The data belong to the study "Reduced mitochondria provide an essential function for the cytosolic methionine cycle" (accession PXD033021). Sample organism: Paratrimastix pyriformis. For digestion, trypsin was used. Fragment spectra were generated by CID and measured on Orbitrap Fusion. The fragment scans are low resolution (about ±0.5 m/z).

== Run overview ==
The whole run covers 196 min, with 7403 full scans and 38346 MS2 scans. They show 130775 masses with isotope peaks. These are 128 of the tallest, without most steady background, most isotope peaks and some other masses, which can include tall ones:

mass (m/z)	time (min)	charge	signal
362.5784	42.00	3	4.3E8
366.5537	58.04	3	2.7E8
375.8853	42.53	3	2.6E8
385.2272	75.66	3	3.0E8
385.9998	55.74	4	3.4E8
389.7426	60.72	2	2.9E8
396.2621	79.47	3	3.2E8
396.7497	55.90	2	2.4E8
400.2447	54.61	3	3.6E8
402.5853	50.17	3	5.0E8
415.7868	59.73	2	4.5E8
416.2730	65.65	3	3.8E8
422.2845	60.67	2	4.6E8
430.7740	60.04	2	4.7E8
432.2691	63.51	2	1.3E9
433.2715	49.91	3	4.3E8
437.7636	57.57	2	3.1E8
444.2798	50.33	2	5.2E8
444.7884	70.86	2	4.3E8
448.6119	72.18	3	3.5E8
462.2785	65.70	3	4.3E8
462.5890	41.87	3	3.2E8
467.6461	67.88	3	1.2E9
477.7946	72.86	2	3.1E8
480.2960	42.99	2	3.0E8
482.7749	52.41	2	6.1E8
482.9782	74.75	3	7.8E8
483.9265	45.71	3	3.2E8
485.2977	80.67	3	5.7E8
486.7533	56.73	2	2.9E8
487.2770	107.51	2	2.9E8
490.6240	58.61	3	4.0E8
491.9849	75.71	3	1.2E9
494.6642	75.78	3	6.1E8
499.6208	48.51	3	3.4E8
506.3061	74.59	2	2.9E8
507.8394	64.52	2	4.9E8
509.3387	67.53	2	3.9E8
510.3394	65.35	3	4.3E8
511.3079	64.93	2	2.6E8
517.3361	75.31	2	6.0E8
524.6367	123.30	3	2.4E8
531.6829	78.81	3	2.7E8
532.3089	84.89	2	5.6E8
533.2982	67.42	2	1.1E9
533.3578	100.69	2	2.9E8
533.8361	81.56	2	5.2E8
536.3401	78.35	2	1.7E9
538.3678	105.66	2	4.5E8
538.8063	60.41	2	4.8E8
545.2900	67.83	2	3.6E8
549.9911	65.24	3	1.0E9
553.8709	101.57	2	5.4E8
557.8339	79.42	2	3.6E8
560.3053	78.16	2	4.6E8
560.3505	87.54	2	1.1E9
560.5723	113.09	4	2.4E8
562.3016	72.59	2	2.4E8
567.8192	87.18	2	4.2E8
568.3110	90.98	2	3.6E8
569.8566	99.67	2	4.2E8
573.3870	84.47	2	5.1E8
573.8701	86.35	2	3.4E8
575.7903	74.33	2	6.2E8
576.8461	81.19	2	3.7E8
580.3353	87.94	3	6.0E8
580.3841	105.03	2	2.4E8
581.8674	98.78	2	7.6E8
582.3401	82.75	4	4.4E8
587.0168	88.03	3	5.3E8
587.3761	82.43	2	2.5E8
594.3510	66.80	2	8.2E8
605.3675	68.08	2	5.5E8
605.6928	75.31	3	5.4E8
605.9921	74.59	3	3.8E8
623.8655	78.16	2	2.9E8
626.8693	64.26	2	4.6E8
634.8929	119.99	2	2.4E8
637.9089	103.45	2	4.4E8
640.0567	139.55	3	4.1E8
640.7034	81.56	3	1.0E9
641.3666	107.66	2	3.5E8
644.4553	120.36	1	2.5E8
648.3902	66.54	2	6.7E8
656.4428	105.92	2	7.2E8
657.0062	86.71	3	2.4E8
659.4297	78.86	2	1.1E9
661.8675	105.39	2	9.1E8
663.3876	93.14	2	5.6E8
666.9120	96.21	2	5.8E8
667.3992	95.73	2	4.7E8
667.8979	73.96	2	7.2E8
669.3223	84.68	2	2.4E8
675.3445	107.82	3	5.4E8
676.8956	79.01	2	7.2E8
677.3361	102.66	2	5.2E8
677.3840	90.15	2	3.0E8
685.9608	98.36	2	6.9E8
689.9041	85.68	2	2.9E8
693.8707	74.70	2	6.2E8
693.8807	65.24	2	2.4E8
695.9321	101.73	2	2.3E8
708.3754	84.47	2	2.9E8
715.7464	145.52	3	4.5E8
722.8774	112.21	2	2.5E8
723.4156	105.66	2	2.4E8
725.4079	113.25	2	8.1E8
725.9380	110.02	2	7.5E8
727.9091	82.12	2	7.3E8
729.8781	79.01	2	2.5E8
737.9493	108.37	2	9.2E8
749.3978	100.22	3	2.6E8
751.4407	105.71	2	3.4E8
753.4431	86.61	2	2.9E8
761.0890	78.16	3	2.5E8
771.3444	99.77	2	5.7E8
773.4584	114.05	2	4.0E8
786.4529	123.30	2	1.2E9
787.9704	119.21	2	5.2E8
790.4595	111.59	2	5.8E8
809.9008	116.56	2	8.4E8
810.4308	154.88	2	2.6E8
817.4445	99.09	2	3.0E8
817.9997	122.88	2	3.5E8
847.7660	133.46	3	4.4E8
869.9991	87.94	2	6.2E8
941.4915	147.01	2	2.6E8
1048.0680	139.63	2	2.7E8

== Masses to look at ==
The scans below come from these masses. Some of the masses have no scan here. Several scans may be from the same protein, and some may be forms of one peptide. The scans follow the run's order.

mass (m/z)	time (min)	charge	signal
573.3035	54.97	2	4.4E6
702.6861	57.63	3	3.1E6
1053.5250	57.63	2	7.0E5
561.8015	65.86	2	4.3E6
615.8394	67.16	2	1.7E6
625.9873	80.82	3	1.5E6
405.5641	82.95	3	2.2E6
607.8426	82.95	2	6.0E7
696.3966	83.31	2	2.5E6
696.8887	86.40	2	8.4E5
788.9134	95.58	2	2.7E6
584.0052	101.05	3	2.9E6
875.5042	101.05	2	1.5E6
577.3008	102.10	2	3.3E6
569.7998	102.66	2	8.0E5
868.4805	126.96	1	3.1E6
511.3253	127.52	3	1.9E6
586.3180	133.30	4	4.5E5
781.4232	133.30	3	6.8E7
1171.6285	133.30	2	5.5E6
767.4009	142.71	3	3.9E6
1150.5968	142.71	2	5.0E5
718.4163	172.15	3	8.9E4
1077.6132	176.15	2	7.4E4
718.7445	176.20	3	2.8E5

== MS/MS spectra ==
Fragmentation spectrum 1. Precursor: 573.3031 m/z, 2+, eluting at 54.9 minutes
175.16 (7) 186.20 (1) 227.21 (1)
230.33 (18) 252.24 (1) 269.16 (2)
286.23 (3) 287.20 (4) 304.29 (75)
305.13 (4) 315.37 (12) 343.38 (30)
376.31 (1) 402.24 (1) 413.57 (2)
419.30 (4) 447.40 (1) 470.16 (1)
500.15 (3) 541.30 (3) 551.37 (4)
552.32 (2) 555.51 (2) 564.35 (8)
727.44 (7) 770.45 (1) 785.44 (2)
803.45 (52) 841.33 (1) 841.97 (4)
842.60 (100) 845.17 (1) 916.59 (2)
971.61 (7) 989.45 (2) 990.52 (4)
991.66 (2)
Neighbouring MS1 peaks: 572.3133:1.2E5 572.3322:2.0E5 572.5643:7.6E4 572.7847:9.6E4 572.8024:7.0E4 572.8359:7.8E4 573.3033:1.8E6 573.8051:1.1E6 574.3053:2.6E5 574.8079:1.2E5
What it could be:
1. (tmt)-IPTGEDER: almost certain
From: Pre-mRNA-splicing factor cwc2 (PAPYR_5038, A0ABQ8UKN5)
Ions assigned: 175.16 y1, 304.29 y2, 419.30 y3, 803.45 y7, 343.38 b1, 727.44 b5, 842.60 b6, 971.61 b7, 286.23 y2-H2O, 287.20 y2-NH3, 785.44 y7-H2O, 315.37 a1, 564.35 p-H2O(2+)

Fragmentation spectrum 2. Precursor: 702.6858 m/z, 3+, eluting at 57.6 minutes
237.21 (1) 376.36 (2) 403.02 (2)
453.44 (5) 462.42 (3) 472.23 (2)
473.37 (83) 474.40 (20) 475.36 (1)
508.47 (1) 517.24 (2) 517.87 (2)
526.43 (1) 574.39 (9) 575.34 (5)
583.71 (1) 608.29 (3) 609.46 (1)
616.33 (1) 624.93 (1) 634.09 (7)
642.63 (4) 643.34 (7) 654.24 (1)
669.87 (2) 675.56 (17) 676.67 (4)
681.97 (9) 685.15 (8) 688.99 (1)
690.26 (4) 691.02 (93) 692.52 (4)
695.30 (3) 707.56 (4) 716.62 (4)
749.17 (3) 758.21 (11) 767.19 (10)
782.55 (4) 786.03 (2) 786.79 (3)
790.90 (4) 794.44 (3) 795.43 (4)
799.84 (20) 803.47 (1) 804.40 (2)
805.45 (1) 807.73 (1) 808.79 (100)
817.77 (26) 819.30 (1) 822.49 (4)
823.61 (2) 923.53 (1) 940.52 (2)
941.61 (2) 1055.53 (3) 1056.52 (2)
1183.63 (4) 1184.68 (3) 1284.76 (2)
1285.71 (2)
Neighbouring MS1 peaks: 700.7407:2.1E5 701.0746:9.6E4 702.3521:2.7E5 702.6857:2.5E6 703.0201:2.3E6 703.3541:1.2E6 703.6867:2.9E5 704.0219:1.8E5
What it could be:
1. (tmt)-GASYSSGTDQTM(ox)TTPK(tmt): almost certain
From: Nucleolar protein 58 (PAPYR_4660, A0ABQ8URK7)
Ions assigned: 473.37 y2, 574.39 y3, 675.56 y4, 822.49 y5, 608.29 b4, 695.30 b5, 782.55 b6, 940.52 b8, 1055.53 b9, 1183.63 b10, 1284.76 b11, 767.19 b13(2+), 817.77 b14(2+), 804.40 y5-H2O, 758.21 b13-H2O(2+), 808.79 b14-H2O(2+), 474.40 y2 13C, 575.34 y3 13C, 609.46 b4 13C, 676.67 y4 13C, 805.45 y5-H2O 13C, 823.61 y5 13C, 941.61 b8 13C, 1056.52 b9 13C, 1184.68 b10 13C, 1285.71 b11 13C

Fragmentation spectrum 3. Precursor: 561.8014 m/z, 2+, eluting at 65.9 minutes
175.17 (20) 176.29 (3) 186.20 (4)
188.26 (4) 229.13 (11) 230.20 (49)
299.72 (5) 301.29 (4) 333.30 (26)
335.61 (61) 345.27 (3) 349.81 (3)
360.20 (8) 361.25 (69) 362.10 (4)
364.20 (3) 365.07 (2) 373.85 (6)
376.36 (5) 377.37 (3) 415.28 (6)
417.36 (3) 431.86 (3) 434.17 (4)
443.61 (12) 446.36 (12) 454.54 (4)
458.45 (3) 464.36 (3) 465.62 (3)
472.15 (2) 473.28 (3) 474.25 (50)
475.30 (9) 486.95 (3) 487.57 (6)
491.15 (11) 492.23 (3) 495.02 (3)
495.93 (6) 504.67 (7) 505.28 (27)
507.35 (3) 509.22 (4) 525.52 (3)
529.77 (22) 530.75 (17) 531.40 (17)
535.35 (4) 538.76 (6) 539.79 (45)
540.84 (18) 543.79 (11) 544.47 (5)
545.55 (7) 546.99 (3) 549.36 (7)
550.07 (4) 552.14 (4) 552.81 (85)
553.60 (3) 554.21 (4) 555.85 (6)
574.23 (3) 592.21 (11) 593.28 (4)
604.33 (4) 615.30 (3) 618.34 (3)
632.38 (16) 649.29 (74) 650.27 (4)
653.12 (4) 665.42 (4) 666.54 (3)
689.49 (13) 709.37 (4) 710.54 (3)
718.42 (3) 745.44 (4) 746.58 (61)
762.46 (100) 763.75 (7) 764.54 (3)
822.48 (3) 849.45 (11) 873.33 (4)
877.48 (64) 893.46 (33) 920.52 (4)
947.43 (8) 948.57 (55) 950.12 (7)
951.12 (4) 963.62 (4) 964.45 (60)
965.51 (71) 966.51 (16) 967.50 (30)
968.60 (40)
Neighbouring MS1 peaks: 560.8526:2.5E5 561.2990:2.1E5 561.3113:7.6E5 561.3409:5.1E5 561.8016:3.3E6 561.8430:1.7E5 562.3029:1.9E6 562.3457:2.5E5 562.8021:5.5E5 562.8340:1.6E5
What it could be:
1. (tmt)-MIGTGGMAR: almost certain
From: Equilibrative Nucleoside Transporter (PAPYR_2860, A0ABQ8UUF7)
Ions assigned: 175.17 y1, 434.17 y4, 491.15 y5, 592.21 y6, 649.29 y7, 762.46 y8, 361.25 b1, 474.25 b2, 531.40 b3, 632.38 b4, 689.49 b5, 746.58 b6, 877.48 b7, 948.57 b8, 229.13 y2-NH3, 360.20 y3-NH3, 745.44 y8-NH3, 333.30 a1, 446.36 a2, 849.45 a7, 552.81 p-H2O(2+), 362.10 b1 13C, 475.30 b2 13C, 492.23 y5 13C, 593.28 y6 13C, 650.27 y7 13C

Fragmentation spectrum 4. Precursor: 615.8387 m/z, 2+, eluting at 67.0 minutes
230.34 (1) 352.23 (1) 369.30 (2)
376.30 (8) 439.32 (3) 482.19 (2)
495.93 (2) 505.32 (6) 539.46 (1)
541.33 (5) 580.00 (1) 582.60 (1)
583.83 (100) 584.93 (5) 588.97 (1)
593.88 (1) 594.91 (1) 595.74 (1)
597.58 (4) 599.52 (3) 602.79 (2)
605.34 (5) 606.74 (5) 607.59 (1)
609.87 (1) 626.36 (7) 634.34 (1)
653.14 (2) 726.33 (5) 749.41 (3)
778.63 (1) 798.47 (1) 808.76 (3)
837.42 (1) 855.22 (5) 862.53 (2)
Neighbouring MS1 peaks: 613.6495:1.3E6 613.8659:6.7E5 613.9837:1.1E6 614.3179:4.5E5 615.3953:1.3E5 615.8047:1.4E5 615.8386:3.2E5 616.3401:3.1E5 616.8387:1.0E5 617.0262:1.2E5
What it could be:
1. (tmt)-M(ox)LDSVAPPR: highly likely
From: Nucleolar protein 58 (PAPYR_4660, A0ABQ8URK7)
Ions assigned: 626.36 y6, 605.34 b3, 862.53 b6

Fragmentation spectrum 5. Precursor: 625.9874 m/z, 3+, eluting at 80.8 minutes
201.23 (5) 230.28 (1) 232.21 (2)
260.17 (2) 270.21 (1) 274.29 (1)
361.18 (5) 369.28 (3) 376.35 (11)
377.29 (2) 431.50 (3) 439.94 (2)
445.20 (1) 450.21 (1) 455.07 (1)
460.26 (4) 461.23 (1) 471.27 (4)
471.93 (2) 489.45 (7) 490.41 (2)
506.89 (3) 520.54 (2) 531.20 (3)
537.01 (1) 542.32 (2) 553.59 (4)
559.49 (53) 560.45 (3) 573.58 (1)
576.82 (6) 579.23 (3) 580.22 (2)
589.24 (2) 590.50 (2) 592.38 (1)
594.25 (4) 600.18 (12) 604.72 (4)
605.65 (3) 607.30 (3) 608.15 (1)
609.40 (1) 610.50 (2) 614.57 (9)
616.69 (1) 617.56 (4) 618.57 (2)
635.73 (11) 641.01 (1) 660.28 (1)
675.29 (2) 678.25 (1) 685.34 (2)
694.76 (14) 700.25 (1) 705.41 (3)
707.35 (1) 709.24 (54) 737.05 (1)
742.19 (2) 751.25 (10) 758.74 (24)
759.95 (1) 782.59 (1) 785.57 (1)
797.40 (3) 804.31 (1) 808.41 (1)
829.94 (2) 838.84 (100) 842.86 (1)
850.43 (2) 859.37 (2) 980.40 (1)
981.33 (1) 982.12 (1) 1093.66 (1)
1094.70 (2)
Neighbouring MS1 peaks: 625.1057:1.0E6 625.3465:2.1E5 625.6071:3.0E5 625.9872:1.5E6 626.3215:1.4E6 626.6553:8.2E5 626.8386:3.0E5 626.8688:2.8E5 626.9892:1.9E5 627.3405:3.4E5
What it could be: not identified

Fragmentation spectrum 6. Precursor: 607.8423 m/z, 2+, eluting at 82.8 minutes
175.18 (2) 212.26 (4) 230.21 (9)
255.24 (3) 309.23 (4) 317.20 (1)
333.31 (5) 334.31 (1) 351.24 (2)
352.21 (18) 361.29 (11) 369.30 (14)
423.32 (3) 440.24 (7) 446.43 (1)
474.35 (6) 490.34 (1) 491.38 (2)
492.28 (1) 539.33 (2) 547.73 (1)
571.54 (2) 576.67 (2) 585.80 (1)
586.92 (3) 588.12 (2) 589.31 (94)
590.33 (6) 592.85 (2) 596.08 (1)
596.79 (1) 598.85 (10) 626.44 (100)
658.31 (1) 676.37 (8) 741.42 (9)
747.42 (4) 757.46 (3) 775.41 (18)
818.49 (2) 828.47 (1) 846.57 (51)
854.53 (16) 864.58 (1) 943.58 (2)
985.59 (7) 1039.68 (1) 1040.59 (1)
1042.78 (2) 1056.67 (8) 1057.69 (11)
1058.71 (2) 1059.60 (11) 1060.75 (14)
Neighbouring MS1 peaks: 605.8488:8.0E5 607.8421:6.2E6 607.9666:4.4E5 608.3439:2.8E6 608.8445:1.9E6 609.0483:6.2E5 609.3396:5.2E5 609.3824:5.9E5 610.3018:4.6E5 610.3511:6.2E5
Compared with scan 4, the neutral mass is about 15.99 Da lighter. Shared peaks include scan 4's y6. Shifted by that mass: scan 4's b3 to 589.31, b6 to 846.57.
What it could be:
1. (tmt)-MLDSVAPPR: almost certain
From: Nucleolar protein 58 (PAPYR_4660, A0ABQ8URK7)
Ions assigned: 175.18 y1, 369.30 y3, 440.24 y4, 539.33 y5, 626.44 y6, 741.42 y7, 854.53 y8, 361.29 b1, 474.35 b2, 589.31 b3, 676.37 b4, 775.41 b5, 846.57 b6, 943.58 b7, 255.24 y2-NH3, 352.21 y3-NH3, 423.32 y4-NH3, 757.46 b5-H2O, 828.47 b6-H2O, 333.31 a1, 747.42 a5, 818.49 a6, 598.85 p-H2O(2+), 590.33 b3 13C

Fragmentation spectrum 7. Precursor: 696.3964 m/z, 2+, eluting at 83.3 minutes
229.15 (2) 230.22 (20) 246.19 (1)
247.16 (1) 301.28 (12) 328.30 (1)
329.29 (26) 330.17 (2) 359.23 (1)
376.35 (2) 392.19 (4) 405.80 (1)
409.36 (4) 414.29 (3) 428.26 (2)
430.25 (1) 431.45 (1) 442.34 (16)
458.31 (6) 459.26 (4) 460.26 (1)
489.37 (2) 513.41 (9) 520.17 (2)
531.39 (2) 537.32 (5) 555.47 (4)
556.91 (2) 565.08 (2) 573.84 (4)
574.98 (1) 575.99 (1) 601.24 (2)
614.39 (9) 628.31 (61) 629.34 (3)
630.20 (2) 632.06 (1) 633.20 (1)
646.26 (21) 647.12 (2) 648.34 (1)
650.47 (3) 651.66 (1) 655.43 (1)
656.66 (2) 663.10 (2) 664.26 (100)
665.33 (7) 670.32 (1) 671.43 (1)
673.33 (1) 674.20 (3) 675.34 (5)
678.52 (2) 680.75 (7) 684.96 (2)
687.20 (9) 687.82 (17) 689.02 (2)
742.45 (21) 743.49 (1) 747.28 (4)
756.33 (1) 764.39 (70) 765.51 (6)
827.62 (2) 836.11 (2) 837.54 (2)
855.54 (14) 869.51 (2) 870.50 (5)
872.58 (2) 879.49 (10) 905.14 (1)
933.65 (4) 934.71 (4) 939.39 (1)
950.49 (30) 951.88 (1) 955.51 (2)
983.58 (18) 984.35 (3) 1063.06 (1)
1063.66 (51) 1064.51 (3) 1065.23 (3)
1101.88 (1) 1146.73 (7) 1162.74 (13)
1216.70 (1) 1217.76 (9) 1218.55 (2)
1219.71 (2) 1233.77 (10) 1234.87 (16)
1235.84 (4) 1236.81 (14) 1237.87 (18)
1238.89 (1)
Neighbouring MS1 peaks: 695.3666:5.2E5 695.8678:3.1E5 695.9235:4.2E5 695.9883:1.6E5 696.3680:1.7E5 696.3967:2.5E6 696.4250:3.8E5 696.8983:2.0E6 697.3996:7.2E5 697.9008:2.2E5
What it could be:
1. (tmt)-VIADNIQYAR: almost certain
From: Nucleolar protein 58 (PAPYR_4660, A0ABQ8URK7)
Ions assigned: 409.36 y3, 537.32 y4, 650.47 y5, 764.39 y6, 879.49 y7, 950.49 y8, 1063.66 y9, 329.29 b1, 442.34 b2, 513.41 b3, 628.31 b4, 742.45 b5, 855.54 b6, 983.58 b7, 1146.73 b8, 1217.76 b9, 229.15 y2-NH3, 392.19 y3-NH3, 301.28 a1, 414.29 a2, 687.20 p-H2O(2+), 629.34 b4 13C, 651.66 y5 13C, 743.49 b5 13C, 765.51 y6 13C, 1064.51 y9 13C

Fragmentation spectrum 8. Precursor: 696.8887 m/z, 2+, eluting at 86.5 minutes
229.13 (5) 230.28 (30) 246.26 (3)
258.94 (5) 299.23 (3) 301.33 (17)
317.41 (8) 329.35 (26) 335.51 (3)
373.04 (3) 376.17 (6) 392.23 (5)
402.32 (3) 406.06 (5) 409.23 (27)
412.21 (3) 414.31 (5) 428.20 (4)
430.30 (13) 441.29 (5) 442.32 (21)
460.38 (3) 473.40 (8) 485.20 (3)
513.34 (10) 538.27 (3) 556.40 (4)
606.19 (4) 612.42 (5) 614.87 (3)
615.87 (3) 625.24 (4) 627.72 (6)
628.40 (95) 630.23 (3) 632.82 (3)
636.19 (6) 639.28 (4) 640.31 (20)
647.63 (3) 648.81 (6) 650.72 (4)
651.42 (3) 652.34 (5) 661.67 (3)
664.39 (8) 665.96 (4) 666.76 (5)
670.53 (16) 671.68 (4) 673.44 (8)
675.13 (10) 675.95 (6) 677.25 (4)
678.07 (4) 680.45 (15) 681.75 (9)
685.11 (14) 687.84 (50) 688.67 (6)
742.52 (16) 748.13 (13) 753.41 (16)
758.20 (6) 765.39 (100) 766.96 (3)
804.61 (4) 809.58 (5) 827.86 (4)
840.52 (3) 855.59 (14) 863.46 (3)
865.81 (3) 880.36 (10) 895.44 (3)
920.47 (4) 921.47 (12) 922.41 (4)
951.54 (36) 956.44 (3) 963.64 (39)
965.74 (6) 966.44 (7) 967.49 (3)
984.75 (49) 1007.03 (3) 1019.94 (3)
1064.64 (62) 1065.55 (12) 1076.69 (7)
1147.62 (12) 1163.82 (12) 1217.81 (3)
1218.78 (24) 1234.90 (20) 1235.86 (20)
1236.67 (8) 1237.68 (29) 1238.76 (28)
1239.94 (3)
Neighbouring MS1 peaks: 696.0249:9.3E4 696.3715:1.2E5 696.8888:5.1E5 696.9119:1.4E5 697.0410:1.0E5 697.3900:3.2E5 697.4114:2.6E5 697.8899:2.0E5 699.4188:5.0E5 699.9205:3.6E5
Relative to scan 7, this peptide measures about 0.98 Da heavier. The peaks in common include that scan's b1, b2, b3, b4, b5, b6 and y3.
What it could be:
1. (tmt)-VIADNIQ(deam)YAR: almost certain
From: Nucleolar protein 58 (PAPYR_4660, A0ABQ8URK7)
Ions assigned: 246.26 y2, 409.23 y3, 538.27 y4, 651.42 y5, 765.39 y6, 880.36 y7, 951.54 y8, 1064.64 y9, 329.35 b1, 442.32 b2, 513.34 b3, 628.40 b4, 742.52 b5, 855.59 b6, 984.75 b7, 1147.62 b8, 1218.78 b9, 392.23 y3-NH3, 863.46 y7-NH3, 301.33 a1, 414.31 a2, 687.84 p-H2O(2+), 1065.55 y9 13C

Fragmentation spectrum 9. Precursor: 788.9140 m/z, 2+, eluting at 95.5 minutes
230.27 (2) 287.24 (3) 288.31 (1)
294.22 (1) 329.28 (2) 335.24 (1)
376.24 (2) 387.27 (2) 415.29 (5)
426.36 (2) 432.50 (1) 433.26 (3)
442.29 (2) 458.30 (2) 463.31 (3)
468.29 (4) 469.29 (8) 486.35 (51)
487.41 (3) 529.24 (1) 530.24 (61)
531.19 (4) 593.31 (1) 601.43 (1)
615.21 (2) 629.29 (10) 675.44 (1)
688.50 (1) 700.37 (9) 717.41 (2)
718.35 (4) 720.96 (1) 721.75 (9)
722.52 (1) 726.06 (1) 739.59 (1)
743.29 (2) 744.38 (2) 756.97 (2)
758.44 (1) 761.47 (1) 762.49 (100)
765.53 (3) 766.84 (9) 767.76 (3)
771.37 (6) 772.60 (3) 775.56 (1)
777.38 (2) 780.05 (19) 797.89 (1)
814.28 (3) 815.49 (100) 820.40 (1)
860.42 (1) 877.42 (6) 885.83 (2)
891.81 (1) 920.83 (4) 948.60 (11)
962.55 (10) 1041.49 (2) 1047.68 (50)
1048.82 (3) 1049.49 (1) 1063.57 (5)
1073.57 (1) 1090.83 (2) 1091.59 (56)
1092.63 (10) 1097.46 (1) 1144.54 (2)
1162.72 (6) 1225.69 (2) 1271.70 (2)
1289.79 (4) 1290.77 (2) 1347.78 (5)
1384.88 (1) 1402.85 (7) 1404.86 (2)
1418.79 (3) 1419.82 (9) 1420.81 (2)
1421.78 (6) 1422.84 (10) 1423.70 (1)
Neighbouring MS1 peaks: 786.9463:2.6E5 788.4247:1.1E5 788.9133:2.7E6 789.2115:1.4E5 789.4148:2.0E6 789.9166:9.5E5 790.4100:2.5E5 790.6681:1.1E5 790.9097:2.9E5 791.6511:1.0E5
What it could be:
1. (tmt)-GQDVADFEPTLR: almost certain
From: Nucleolar protein 58 (PAPYR_4660, A0ABQ8URK7)
Ions assigned: 486.35 y4, 615.21 y5, 762.49 y6, 877.42 y7, 948.60 y8, 1047.68 y9, 1162.72 y10, 287.24 b1, 415.29 b2, 530.24 b3, 629.29 b4, 700.37 b5, 815.49 b6, 962.55 b7, 1091.59 b8, 1289.79 b10, 1402.85 b11, 468.29 y4-H2O, 469.29 y4-NH3, 387.27 a2, 1063.57 a8, 780.05 p-H2O(2+), 487.41 y4 13C, 531.19 b3 13C, 1048.82 y9 13C, 1092.63 b8 13C

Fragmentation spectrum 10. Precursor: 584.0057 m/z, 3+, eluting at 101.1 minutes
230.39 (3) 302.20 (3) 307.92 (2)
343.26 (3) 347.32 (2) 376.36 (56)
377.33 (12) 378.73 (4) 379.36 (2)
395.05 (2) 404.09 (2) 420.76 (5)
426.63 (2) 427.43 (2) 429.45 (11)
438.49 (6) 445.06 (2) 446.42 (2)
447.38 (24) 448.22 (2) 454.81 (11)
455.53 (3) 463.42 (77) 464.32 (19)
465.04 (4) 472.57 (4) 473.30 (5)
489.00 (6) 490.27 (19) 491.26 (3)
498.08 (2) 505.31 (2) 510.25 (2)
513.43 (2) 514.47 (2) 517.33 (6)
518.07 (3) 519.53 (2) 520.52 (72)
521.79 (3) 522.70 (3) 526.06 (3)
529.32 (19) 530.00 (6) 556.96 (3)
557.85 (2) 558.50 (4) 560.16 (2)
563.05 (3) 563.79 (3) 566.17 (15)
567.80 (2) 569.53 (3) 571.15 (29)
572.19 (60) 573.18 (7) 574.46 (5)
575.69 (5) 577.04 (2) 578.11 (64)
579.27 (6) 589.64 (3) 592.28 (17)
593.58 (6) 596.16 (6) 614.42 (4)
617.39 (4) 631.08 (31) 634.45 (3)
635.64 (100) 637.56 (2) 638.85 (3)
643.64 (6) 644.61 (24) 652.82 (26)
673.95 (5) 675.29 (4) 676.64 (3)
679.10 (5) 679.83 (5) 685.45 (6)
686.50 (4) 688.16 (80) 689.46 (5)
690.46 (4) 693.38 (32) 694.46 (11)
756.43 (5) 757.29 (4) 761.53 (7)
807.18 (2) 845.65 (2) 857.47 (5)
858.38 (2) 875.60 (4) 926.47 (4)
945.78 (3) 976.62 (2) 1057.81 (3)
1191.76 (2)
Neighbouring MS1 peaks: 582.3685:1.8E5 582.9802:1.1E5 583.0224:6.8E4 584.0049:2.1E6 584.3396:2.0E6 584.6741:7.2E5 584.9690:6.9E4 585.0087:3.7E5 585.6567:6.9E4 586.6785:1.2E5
What it could be:
1. (tmt)-EALAAATSLTESK(tmt): almost certain
From: Nucleolar protein 58 (PAPYR_4660, A0ABQ8URK7)
Ions assigned: 376.36 y1, 463.42 y2, 592.28 y3, 693.38 y4, 447.38 y6(2+), 614.42 b4, 685.45 b5, 756.43 b6, 857.47 b7, 429.45 b7(2+), 529.32 b9(2+), 644.61 b11(2+), 688.16 b12(2+), 520.52 b9-H2O(2+), 571.15 b10-H2O(2+), 635.64 b11-H2O(2+), 578.11 p-H2O(3+), 377.33 y1 13C, 464.32 y2 13C, 686.50 b5 13C, 694.46 y4 13C, 858.38 b7 13C

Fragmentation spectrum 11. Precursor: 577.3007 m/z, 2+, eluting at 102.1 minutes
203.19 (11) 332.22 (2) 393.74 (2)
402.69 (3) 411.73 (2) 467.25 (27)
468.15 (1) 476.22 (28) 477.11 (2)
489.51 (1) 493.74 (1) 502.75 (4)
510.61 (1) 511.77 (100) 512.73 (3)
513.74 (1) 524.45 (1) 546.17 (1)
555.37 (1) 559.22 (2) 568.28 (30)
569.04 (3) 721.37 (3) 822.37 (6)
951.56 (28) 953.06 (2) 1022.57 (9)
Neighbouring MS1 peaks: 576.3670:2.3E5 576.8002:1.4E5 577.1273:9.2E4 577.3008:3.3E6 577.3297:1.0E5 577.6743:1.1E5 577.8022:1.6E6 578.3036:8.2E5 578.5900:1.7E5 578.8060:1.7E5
What it could be:
1. (tmt)-FENTTEAL: almost certain
From: Nucleolar protein 58 (PAPYR_4660, A0ABQ8URK7)
Ions assigned: 203.19 y2, 332.22 y3, 721.37 b4, 822.37 b5, 951.56 b6, 1022.57 b7, 568.28 p-H2O(2+)

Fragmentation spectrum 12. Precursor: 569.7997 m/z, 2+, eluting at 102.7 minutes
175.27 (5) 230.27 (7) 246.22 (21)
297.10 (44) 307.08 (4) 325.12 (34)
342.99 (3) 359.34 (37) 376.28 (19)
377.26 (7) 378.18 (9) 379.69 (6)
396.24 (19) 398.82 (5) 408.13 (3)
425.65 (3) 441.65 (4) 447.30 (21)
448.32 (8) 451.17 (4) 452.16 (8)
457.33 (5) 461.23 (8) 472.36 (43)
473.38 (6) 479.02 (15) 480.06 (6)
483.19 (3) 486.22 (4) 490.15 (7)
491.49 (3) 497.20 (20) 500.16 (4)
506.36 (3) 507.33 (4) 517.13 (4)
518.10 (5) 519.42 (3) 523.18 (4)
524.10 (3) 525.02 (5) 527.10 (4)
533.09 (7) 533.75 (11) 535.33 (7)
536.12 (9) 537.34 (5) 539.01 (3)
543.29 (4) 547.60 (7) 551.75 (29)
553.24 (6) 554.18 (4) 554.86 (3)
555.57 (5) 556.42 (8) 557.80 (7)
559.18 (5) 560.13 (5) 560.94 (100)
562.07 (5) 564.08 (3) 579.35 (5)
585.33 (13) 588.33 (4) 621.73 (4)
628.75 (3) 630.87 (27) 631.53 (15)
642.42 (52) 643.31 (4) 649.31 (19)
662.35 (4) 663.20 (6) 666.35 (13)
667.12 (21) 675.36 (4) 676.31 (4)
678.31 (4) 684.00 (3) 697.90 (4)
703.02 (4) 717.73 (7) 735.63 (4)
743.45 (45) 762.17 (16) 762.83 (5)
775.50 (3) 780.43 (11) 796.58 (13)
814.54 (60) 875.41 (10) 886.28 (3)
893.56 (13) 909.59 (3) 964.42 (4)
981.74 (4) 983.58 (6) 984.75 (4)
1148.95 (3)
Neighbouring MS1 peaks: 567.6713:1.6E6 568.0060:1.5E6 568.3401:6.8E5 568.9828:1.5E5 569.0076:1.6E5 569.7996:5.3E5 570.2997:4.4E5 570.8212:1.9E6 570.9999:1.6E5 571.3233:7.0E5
Relative to scan 3, the neutral mass is about 16.00 Da heavier. Shared peaks include that scan's y1 and y7. Shifted by that mass: scan 3's b2 to 490.15, b7 to 893.56, b8 to 964.42.
What it could be:
1. (tmt)-M(ox)IGTGGMAR: highly likely
From: Equilibrative Nucleoside Transporter (PAPYR_2860, A0ABQ8UUF7)
Ions assigned: 175.27 y1, 246.22 y2, 297.10 y6(2+), 649.31 y7, 325.12 y7(2+), 490.15 b2, 893.56 b7, 964.42 b8, 359.34 y3-H2O, 472.36 b2-H2O, 875.41 b7-H2O, 519.42 a3, 762.17 y8 or b6, 560.94 p-H2O(2+), 473.38 b2-H2O 13C

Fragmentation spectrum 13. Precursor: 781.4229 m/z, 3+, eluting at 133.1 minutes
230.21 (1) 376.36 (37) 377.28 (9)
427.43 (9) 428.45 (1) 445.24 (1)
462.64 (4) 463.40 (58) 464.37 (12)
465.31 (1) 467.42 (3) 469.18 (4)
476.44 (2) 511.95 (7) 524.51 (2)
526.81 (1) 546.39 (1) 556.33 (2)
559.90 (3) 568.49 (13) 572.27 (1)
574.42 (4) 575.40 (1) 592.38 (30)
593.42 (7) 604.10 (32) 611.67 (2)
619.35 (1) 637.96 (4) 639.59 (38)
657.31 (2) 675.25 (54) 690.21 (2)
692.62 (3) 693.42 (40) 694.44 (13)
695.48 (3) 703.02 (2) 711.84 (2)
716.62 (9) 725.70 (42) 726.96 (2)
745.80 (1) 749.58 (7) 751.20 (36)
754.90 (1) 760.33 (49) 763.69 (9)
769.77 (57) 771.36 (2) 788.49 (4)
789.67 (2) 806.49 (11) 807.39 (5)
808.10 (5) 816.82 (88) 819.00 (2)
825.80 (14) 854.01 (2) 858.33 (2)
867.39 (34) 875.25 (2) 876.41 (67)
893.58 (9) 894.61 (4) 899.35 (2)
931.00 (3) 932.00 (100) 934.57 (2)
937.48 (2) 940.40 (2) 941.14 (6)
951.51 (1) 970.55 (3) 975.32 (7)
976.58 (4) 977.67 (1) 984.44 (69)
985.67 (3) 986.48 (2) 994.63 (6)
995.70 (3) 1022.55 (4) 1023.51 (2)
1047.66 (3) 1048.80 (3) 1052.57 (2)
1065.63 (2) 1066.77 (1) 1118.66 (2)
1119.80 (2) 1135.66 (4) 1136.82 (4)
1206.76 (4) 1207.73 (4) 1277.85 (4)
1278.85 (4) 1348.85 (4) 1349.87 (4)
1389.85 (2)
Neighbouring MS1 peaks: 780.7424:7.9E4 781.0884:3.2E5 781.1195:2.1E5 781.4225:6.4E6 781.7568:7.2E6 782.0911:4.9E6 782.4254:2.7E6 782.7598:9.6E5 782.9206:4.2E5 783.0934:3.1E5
Relative to scan 10, the neutral mass is about 592.25 Da heavier. Shared peaks include scan 10's y1, y2, y3 and y4. Moved by the same mass, divided by the ion's charge: scan 10's b4 to 1206.76 (b9 here), b6 to 1348.85 (b11 here), b7(2+) to 725.70 (b12(2+) here), b9(2+) to 825.80 (b14(2+) here), b12(2+) to 984.44 (b17(2+) here).
What it could be:
1. (tmt)-FENTTEALAAATSLTESK(tmt): almost certain
From: Nucleolar protein 58 (PAPYR_4660, A0ABQ8URK7)
Ions assigned: 376.36 y1, 463.40 y2, 592.38 y3, 693.42 y4, 806.49 y5, 893.58 y6, 994.63 y7, 1207.73 y10, 1022.55 b7, 1135.66 b8, 568.49 b8(2+), 1206.76 b9, 604.10 b9(2+), 639.59 b10(2+), 1348.85 b11, 675.25 b11(2+), 725.70 b12(2+), 825.80 b14(2+), 876.41 b15(2+), 984.44 b17(2+), 574.42 y3-H2O, 788.49 y5-H2O, 976.58 y7-H2O, 1047.66 y8-H2O, 559.90 y9-H2O(2+), 716.62 b12-H2O(2+), 464.37 y2 13C, 575.40 y3-H2O 13C, 593.42 y3 13C, 694.44 y4 13C, 789.67 y5-H2O 13C, 807.39 y5 13C, 894.61 y6 13C, 977.67 y7-H2O 13C, 995.70 y7 13C, 1023.51 b7 13C

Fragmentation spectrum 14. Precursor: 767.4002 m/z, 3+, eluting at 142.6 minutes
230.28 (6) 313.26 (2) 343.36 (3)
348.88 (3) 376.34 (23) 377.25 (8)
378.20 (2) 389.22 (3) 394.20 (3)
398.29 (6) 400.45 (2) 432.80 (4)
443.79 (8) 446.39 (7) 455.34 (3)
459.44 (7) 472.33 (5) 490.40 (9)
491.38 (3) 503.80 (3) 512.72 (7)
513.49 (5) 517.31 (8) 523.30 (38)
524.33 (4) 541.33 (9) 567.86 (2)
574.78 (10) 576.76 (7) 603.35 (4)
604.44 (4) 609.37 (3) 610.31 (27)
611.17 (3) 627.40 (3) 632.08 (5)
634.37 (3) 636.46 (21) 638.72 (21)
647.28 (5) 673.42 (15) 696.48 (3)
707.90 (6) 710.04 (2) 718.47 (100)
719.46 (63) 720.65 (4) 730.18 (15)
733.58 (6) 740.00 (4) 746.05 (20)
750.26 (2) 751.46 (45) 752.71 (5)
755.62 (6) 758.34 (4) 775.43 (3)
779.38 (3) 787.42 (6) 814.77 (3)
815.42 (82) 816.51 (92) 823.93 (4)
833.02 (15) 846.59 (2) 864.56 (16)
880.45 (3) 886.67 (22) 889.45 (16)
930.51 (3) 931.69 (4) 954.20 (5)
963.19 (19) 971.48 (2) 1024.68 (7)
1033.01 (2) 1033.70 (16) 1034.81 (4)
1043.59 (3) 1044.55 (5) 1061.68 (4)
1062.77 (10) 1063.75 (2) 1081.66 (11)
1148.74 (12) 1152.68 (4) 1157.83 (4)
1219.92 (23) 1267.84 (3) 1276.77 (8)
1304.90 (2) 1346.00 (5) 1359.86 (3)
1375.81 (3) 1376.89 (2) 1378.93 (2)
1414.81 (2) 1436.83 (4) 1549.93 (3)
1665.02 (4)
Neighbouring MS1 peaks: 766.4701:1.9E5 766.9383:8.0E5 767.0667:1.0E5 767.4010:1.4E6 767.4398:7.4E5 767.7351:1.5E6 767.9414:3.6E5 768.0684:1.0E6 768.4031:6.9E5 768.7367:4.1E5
What it could be:
1. (tmt)-LGINC(cam)VFDAGC(cam)LDLM(ox)K(tmt): almost certain
From: Nucleolar protein 58 (PAPYR_4660, A0ABQ8URK7)
Ions assigned: 376.34 y1, 523.30 y2, 636.46 y3, 751.46 y4, 864.56 y5, 432.80 y5(2+), 1024.68 y6, 1081.66 y7, 541.33 y7(2+), 1152.68 y8, 1267.84 y9, 634.37 y9(2+), 1414.81 y10, 707.90 y10(2+), 343.36 b1, 400.45 b2, 627.40 b4, 787.42 b5, 886.67 b6, 443.79 b6(2+), 1033.70 b7, 1148.74 b8, 574.78 b8(2+), 610.31 b9(2+), 1276.77 b10, 638.72 b10(2+), 1436.83 b11, 718.47 b11(2+), 1549.93 b12, 775.43 b12(2+), 1665.02 b13, 833.02 b13(2+), 889.45 b14(2+), 963.19 b15(2+), 733.58 y4-H2O, 846.59 y5-H2O, 377.25 y1 13C, 524.33 y2 13C, 1034.81 b7 13C

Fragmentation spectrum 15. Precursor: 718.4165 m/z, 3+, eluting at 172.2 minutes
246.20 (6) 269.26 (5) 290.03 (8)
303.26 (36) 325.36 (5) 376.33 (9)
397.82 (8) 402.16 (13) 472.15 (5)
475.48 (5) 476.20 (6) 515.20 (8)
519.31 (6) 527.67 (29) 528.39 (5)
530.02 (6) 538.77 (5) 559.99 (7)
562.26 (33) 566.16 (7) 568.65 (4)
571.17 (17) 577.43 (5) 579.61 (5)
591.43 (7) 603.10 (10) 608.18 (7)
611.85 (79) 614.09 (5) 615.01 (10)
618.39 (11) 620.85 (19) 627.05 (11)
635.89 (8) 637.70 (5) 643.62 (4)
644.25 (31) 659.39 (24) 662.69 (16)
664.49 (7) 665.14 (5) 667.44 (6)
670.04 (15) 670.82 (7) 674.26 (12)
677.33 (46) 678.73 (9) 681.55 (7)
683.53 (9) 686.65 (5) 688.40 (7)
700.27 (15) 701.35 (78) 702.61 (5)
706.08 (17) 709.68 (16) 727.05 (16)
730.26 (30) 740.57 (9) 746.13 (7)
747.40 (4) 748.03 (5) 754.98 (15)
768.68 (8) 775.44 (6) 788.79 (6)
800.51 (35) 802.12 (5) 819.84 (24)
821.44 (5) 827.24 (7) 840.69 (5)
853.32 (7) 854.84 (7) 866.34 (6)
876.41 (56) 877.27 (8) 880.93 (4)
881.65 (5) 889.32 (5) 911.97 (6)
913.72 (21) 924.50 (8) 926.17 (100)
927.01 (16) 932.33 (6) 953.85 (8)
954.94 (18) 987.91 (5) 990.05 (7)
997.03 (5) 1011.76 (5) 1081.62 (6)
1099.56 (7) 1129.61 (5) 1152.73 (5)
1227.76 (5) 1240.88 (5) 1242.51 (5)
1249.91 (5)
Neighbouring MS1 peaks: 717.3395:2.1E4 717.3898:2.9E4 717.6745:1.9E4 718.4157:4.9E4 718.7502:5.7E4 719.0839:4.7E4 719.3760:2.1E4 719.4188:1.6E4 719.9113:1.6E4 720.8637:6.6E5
What it could be:
1. (tmt)-MQAVAPNLSVLVGELVGAR: almost certain
From: Nucleolar protein 58 (PAPYR_4660, A0ABQ8URK7)
Ions assigned: 246.20 y2, 303.26 y3, 402.16 y4, 644.25 y6, 701.35 y7, 800.51 y8, 913.72 y9, 1099.56 y11, 748.03 y15(2+), 659.39 b4, 730.26 b5, 571.17 b9(2+), 620.85 b10(2+), 677.33 b11(2+), 727.05 b12(2+), 819.84 b14(2+), 876.41 b15(2+), 926.17 b16(2+), 954.94 b17(2+), 683.53 y7-H2O, 562.26 b9-H2O(2+), 611.85 b10-H2O(2+)

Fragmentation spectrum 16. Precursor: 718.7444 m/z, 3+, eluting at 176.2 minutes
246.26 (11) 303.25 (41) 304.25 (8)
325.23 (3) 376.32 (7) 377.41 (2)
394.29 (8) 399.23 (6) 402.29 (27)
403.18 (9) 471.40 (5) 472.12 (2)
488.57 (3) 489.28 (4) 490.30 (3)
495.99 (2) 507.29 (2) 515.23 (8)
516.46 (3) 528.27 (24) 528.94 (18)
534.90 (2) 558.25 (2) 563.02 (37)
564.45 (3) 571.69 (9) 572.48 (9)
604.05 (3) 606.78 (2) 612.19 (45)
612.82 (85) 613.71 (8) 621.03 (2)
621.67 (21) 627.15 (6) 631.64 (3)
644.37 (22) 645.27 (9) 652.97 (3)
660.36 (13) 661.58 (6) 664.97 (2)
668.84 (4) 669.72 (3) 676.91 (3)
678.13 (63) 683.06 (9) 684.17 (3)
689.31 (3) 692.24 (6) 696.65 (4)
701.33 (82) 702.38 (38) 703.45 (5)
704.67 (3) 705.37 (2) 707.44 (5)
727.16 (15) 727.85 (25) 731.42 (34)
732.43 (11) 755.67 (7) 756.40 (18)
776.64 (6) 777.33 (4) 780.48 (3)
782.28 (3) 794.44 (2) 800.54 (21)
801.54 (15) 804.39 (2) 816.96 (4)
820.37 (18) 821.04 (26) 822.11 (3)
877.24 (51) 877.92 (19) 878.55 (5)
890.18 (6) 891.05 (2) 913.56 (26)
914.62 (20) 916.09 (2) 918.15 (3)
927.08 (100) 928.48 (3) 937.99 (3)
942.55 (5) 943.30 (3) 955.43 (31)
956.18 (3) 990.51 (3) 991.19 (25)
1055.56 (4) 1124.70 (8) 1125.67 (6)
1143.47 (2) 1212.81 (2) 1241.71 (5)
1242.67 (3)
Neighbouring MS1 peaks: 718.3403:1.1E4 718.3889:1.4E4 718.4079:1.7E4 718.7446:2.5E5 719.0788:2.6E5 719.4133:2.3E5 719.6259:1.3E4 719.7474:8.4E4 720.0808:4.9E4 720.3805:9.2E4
Relative to scan 15, the neutral mass is about 0.98 Da heavier. Recurring here: scan 15's b17(2+), y2, y3, y4, y6, y7, y8 and y9.
What it could be:
1. (tmt)-MQ(deam)AVAPNLSVLVGELVGAR: highly likely
From: Nucleolar protein 58 (PAPYR_4660, A0ABQ8URK7)
Ions assigned: 246.26 y2, 303.25 y3, 402.29 y4, 644.37 y6, 701.33 y7, 800.54 y8, 913.56 y9, 1212.81 y12, 660.36 b4, 731.42 b5, 942.55 b7, 1055.56 b8, 571.69 b9(2+), 1241.71 b10, 621.67 b10(2+), 678.13 b11(2+), 727.85 b12(2+), 756.40 b13(2+), 820.37 b14(2+), 877.24 b15(2+), 955.43 b17(2+), 563.02 b9-H2O(2+), 403.18 y4 13C, 645.27 y6 13C, 702.38 y7 13C, 732.43 b5 13C, 1242.67 b10 13C

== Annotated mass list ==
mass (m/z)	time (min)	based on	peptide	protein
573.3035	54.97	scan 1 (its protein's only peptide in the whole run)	(tmt)-IPTGEDER	Pre-mRNA-splicing factor cwc2 (A0ABQ8UKN5) (rests on one peptide)
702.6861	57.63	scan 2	(tmt)-GASYSSGTDQTM(ox)TTPK(tmt)	Nucleolar protein 58 (A0ABQ8URK7)
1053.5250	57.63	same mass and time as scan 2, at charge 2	(tmt)-GASYSSGTDQTM(ox)TTPK(tmt)	Nucleolar protein 58 (A0ABQ8URK7)
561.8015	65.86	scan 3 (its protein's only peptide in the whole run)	(tmt)-MIGTGGMAR	Equilibrative Nucleoside Transporter (A0ABQ8UUF7) (rests on one peptide)
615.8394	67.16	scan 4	(tmt)-M(ox)LDSVAPPR	Nucleolar protein 58 (A0ABQ8URK7)
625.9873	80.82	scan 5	no label	-
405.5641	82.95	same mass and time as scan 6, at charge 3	(tmt)-MLDSVAPPR	Nucleolar protein 58 (A0ABQ8URK7)
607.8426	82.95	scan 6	(tmt)-MLDSVAPPR	Nucleolar protein 58 (A0ABQ8URK7)
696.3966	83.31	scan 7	(tmt)-VIADNIQYAR	Nucleolar protein 58 (A0ABQ8URK7)
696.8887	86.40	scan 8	(tmt)-VIADNIQ(deam)YAR	Nucleolar protein 58 (A0ABQ8URK7)
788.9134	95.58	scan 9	(tmt)-GQDVADFEPTLR	Nucleolar protein 58 (A0ABQ8URK7)
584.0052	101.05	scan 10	(tmt)-EALAAATSLTESK(tmt)	Nucleolar protein 58 (A0ABQ8URK7)
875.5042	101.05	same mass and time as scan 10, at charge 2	(tmt)-EALAAATSLTESK(tmt)	Nucleolar protein 58 (A0ABQ8URK7)
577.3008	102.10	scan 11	(tmt)-FENTTEAL	Nucleolar protein 58 (A0ABQ8URK7)
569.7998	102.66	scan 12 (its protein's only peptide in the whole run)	(tmt)-M(ox)IGTGGMAR	Equilibrative Nucleoside Transporter (A0ABQ8UUF7) (rests on one peptide)
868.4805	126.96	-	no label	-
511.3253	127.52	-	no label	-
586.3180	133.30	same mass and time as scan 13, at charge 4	(tmt)-FENTTEALAAATSLTESK(tmt)	Nucleolar protein 58 (A0ABQ8URK7)
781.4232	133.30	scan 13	(tmt)-FENTTEALAAATSLTESK(tmt)	Nucleolar protein 58 (A0ABQ8URK7)
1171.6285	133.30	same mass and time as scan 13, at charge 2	(tmt)-FENTTEALAAATSLTESK(tmt)	Nucleolar protein 58 (A0ABQ8URK7)
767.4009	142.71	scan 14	(tmt)-LGINC(cam)VFDAGC(cam)LDLM(ox)K(tmt)	Nucleolar protein 58 (A0ABQ8URK7)
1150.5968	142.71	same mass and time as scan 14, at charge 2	(tmt)-LGINC(cam)VFDAGC(cam)LDLM(ox)K(tmt)	Nucleolar protein 58 (A0ABQ8URK7)
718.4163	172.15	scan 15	(tmt)-MQAVAPNLSVLVGELVGAR	Nucleolar protein 58 (A0ABQ8URK7)
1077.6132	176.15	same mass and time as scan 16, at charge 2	(tmt)-MQ(deam)AVAPNLSVLVGELVGAR	Nucleolar protein 58 (A0ABQ8URK7)
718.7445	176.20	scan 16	(tmt)-MQ(deam)AVAPNLSVLVGELVGAR	Nucleolar protein 58 (A0ABQ8URK7)

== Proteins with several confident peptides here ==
- Scans 2, 4, 6, 7, 8, 9, 10, 11, 13, 14, 15 and 16: 9 peptides of Nucleolar protein 58 (PAPYR_4660, A0ABQ8URK7). These scans cover residues 29-40, 45-62, 99-114, 191-200, 273-291, 391-399 and 416-431 of its 445 residues.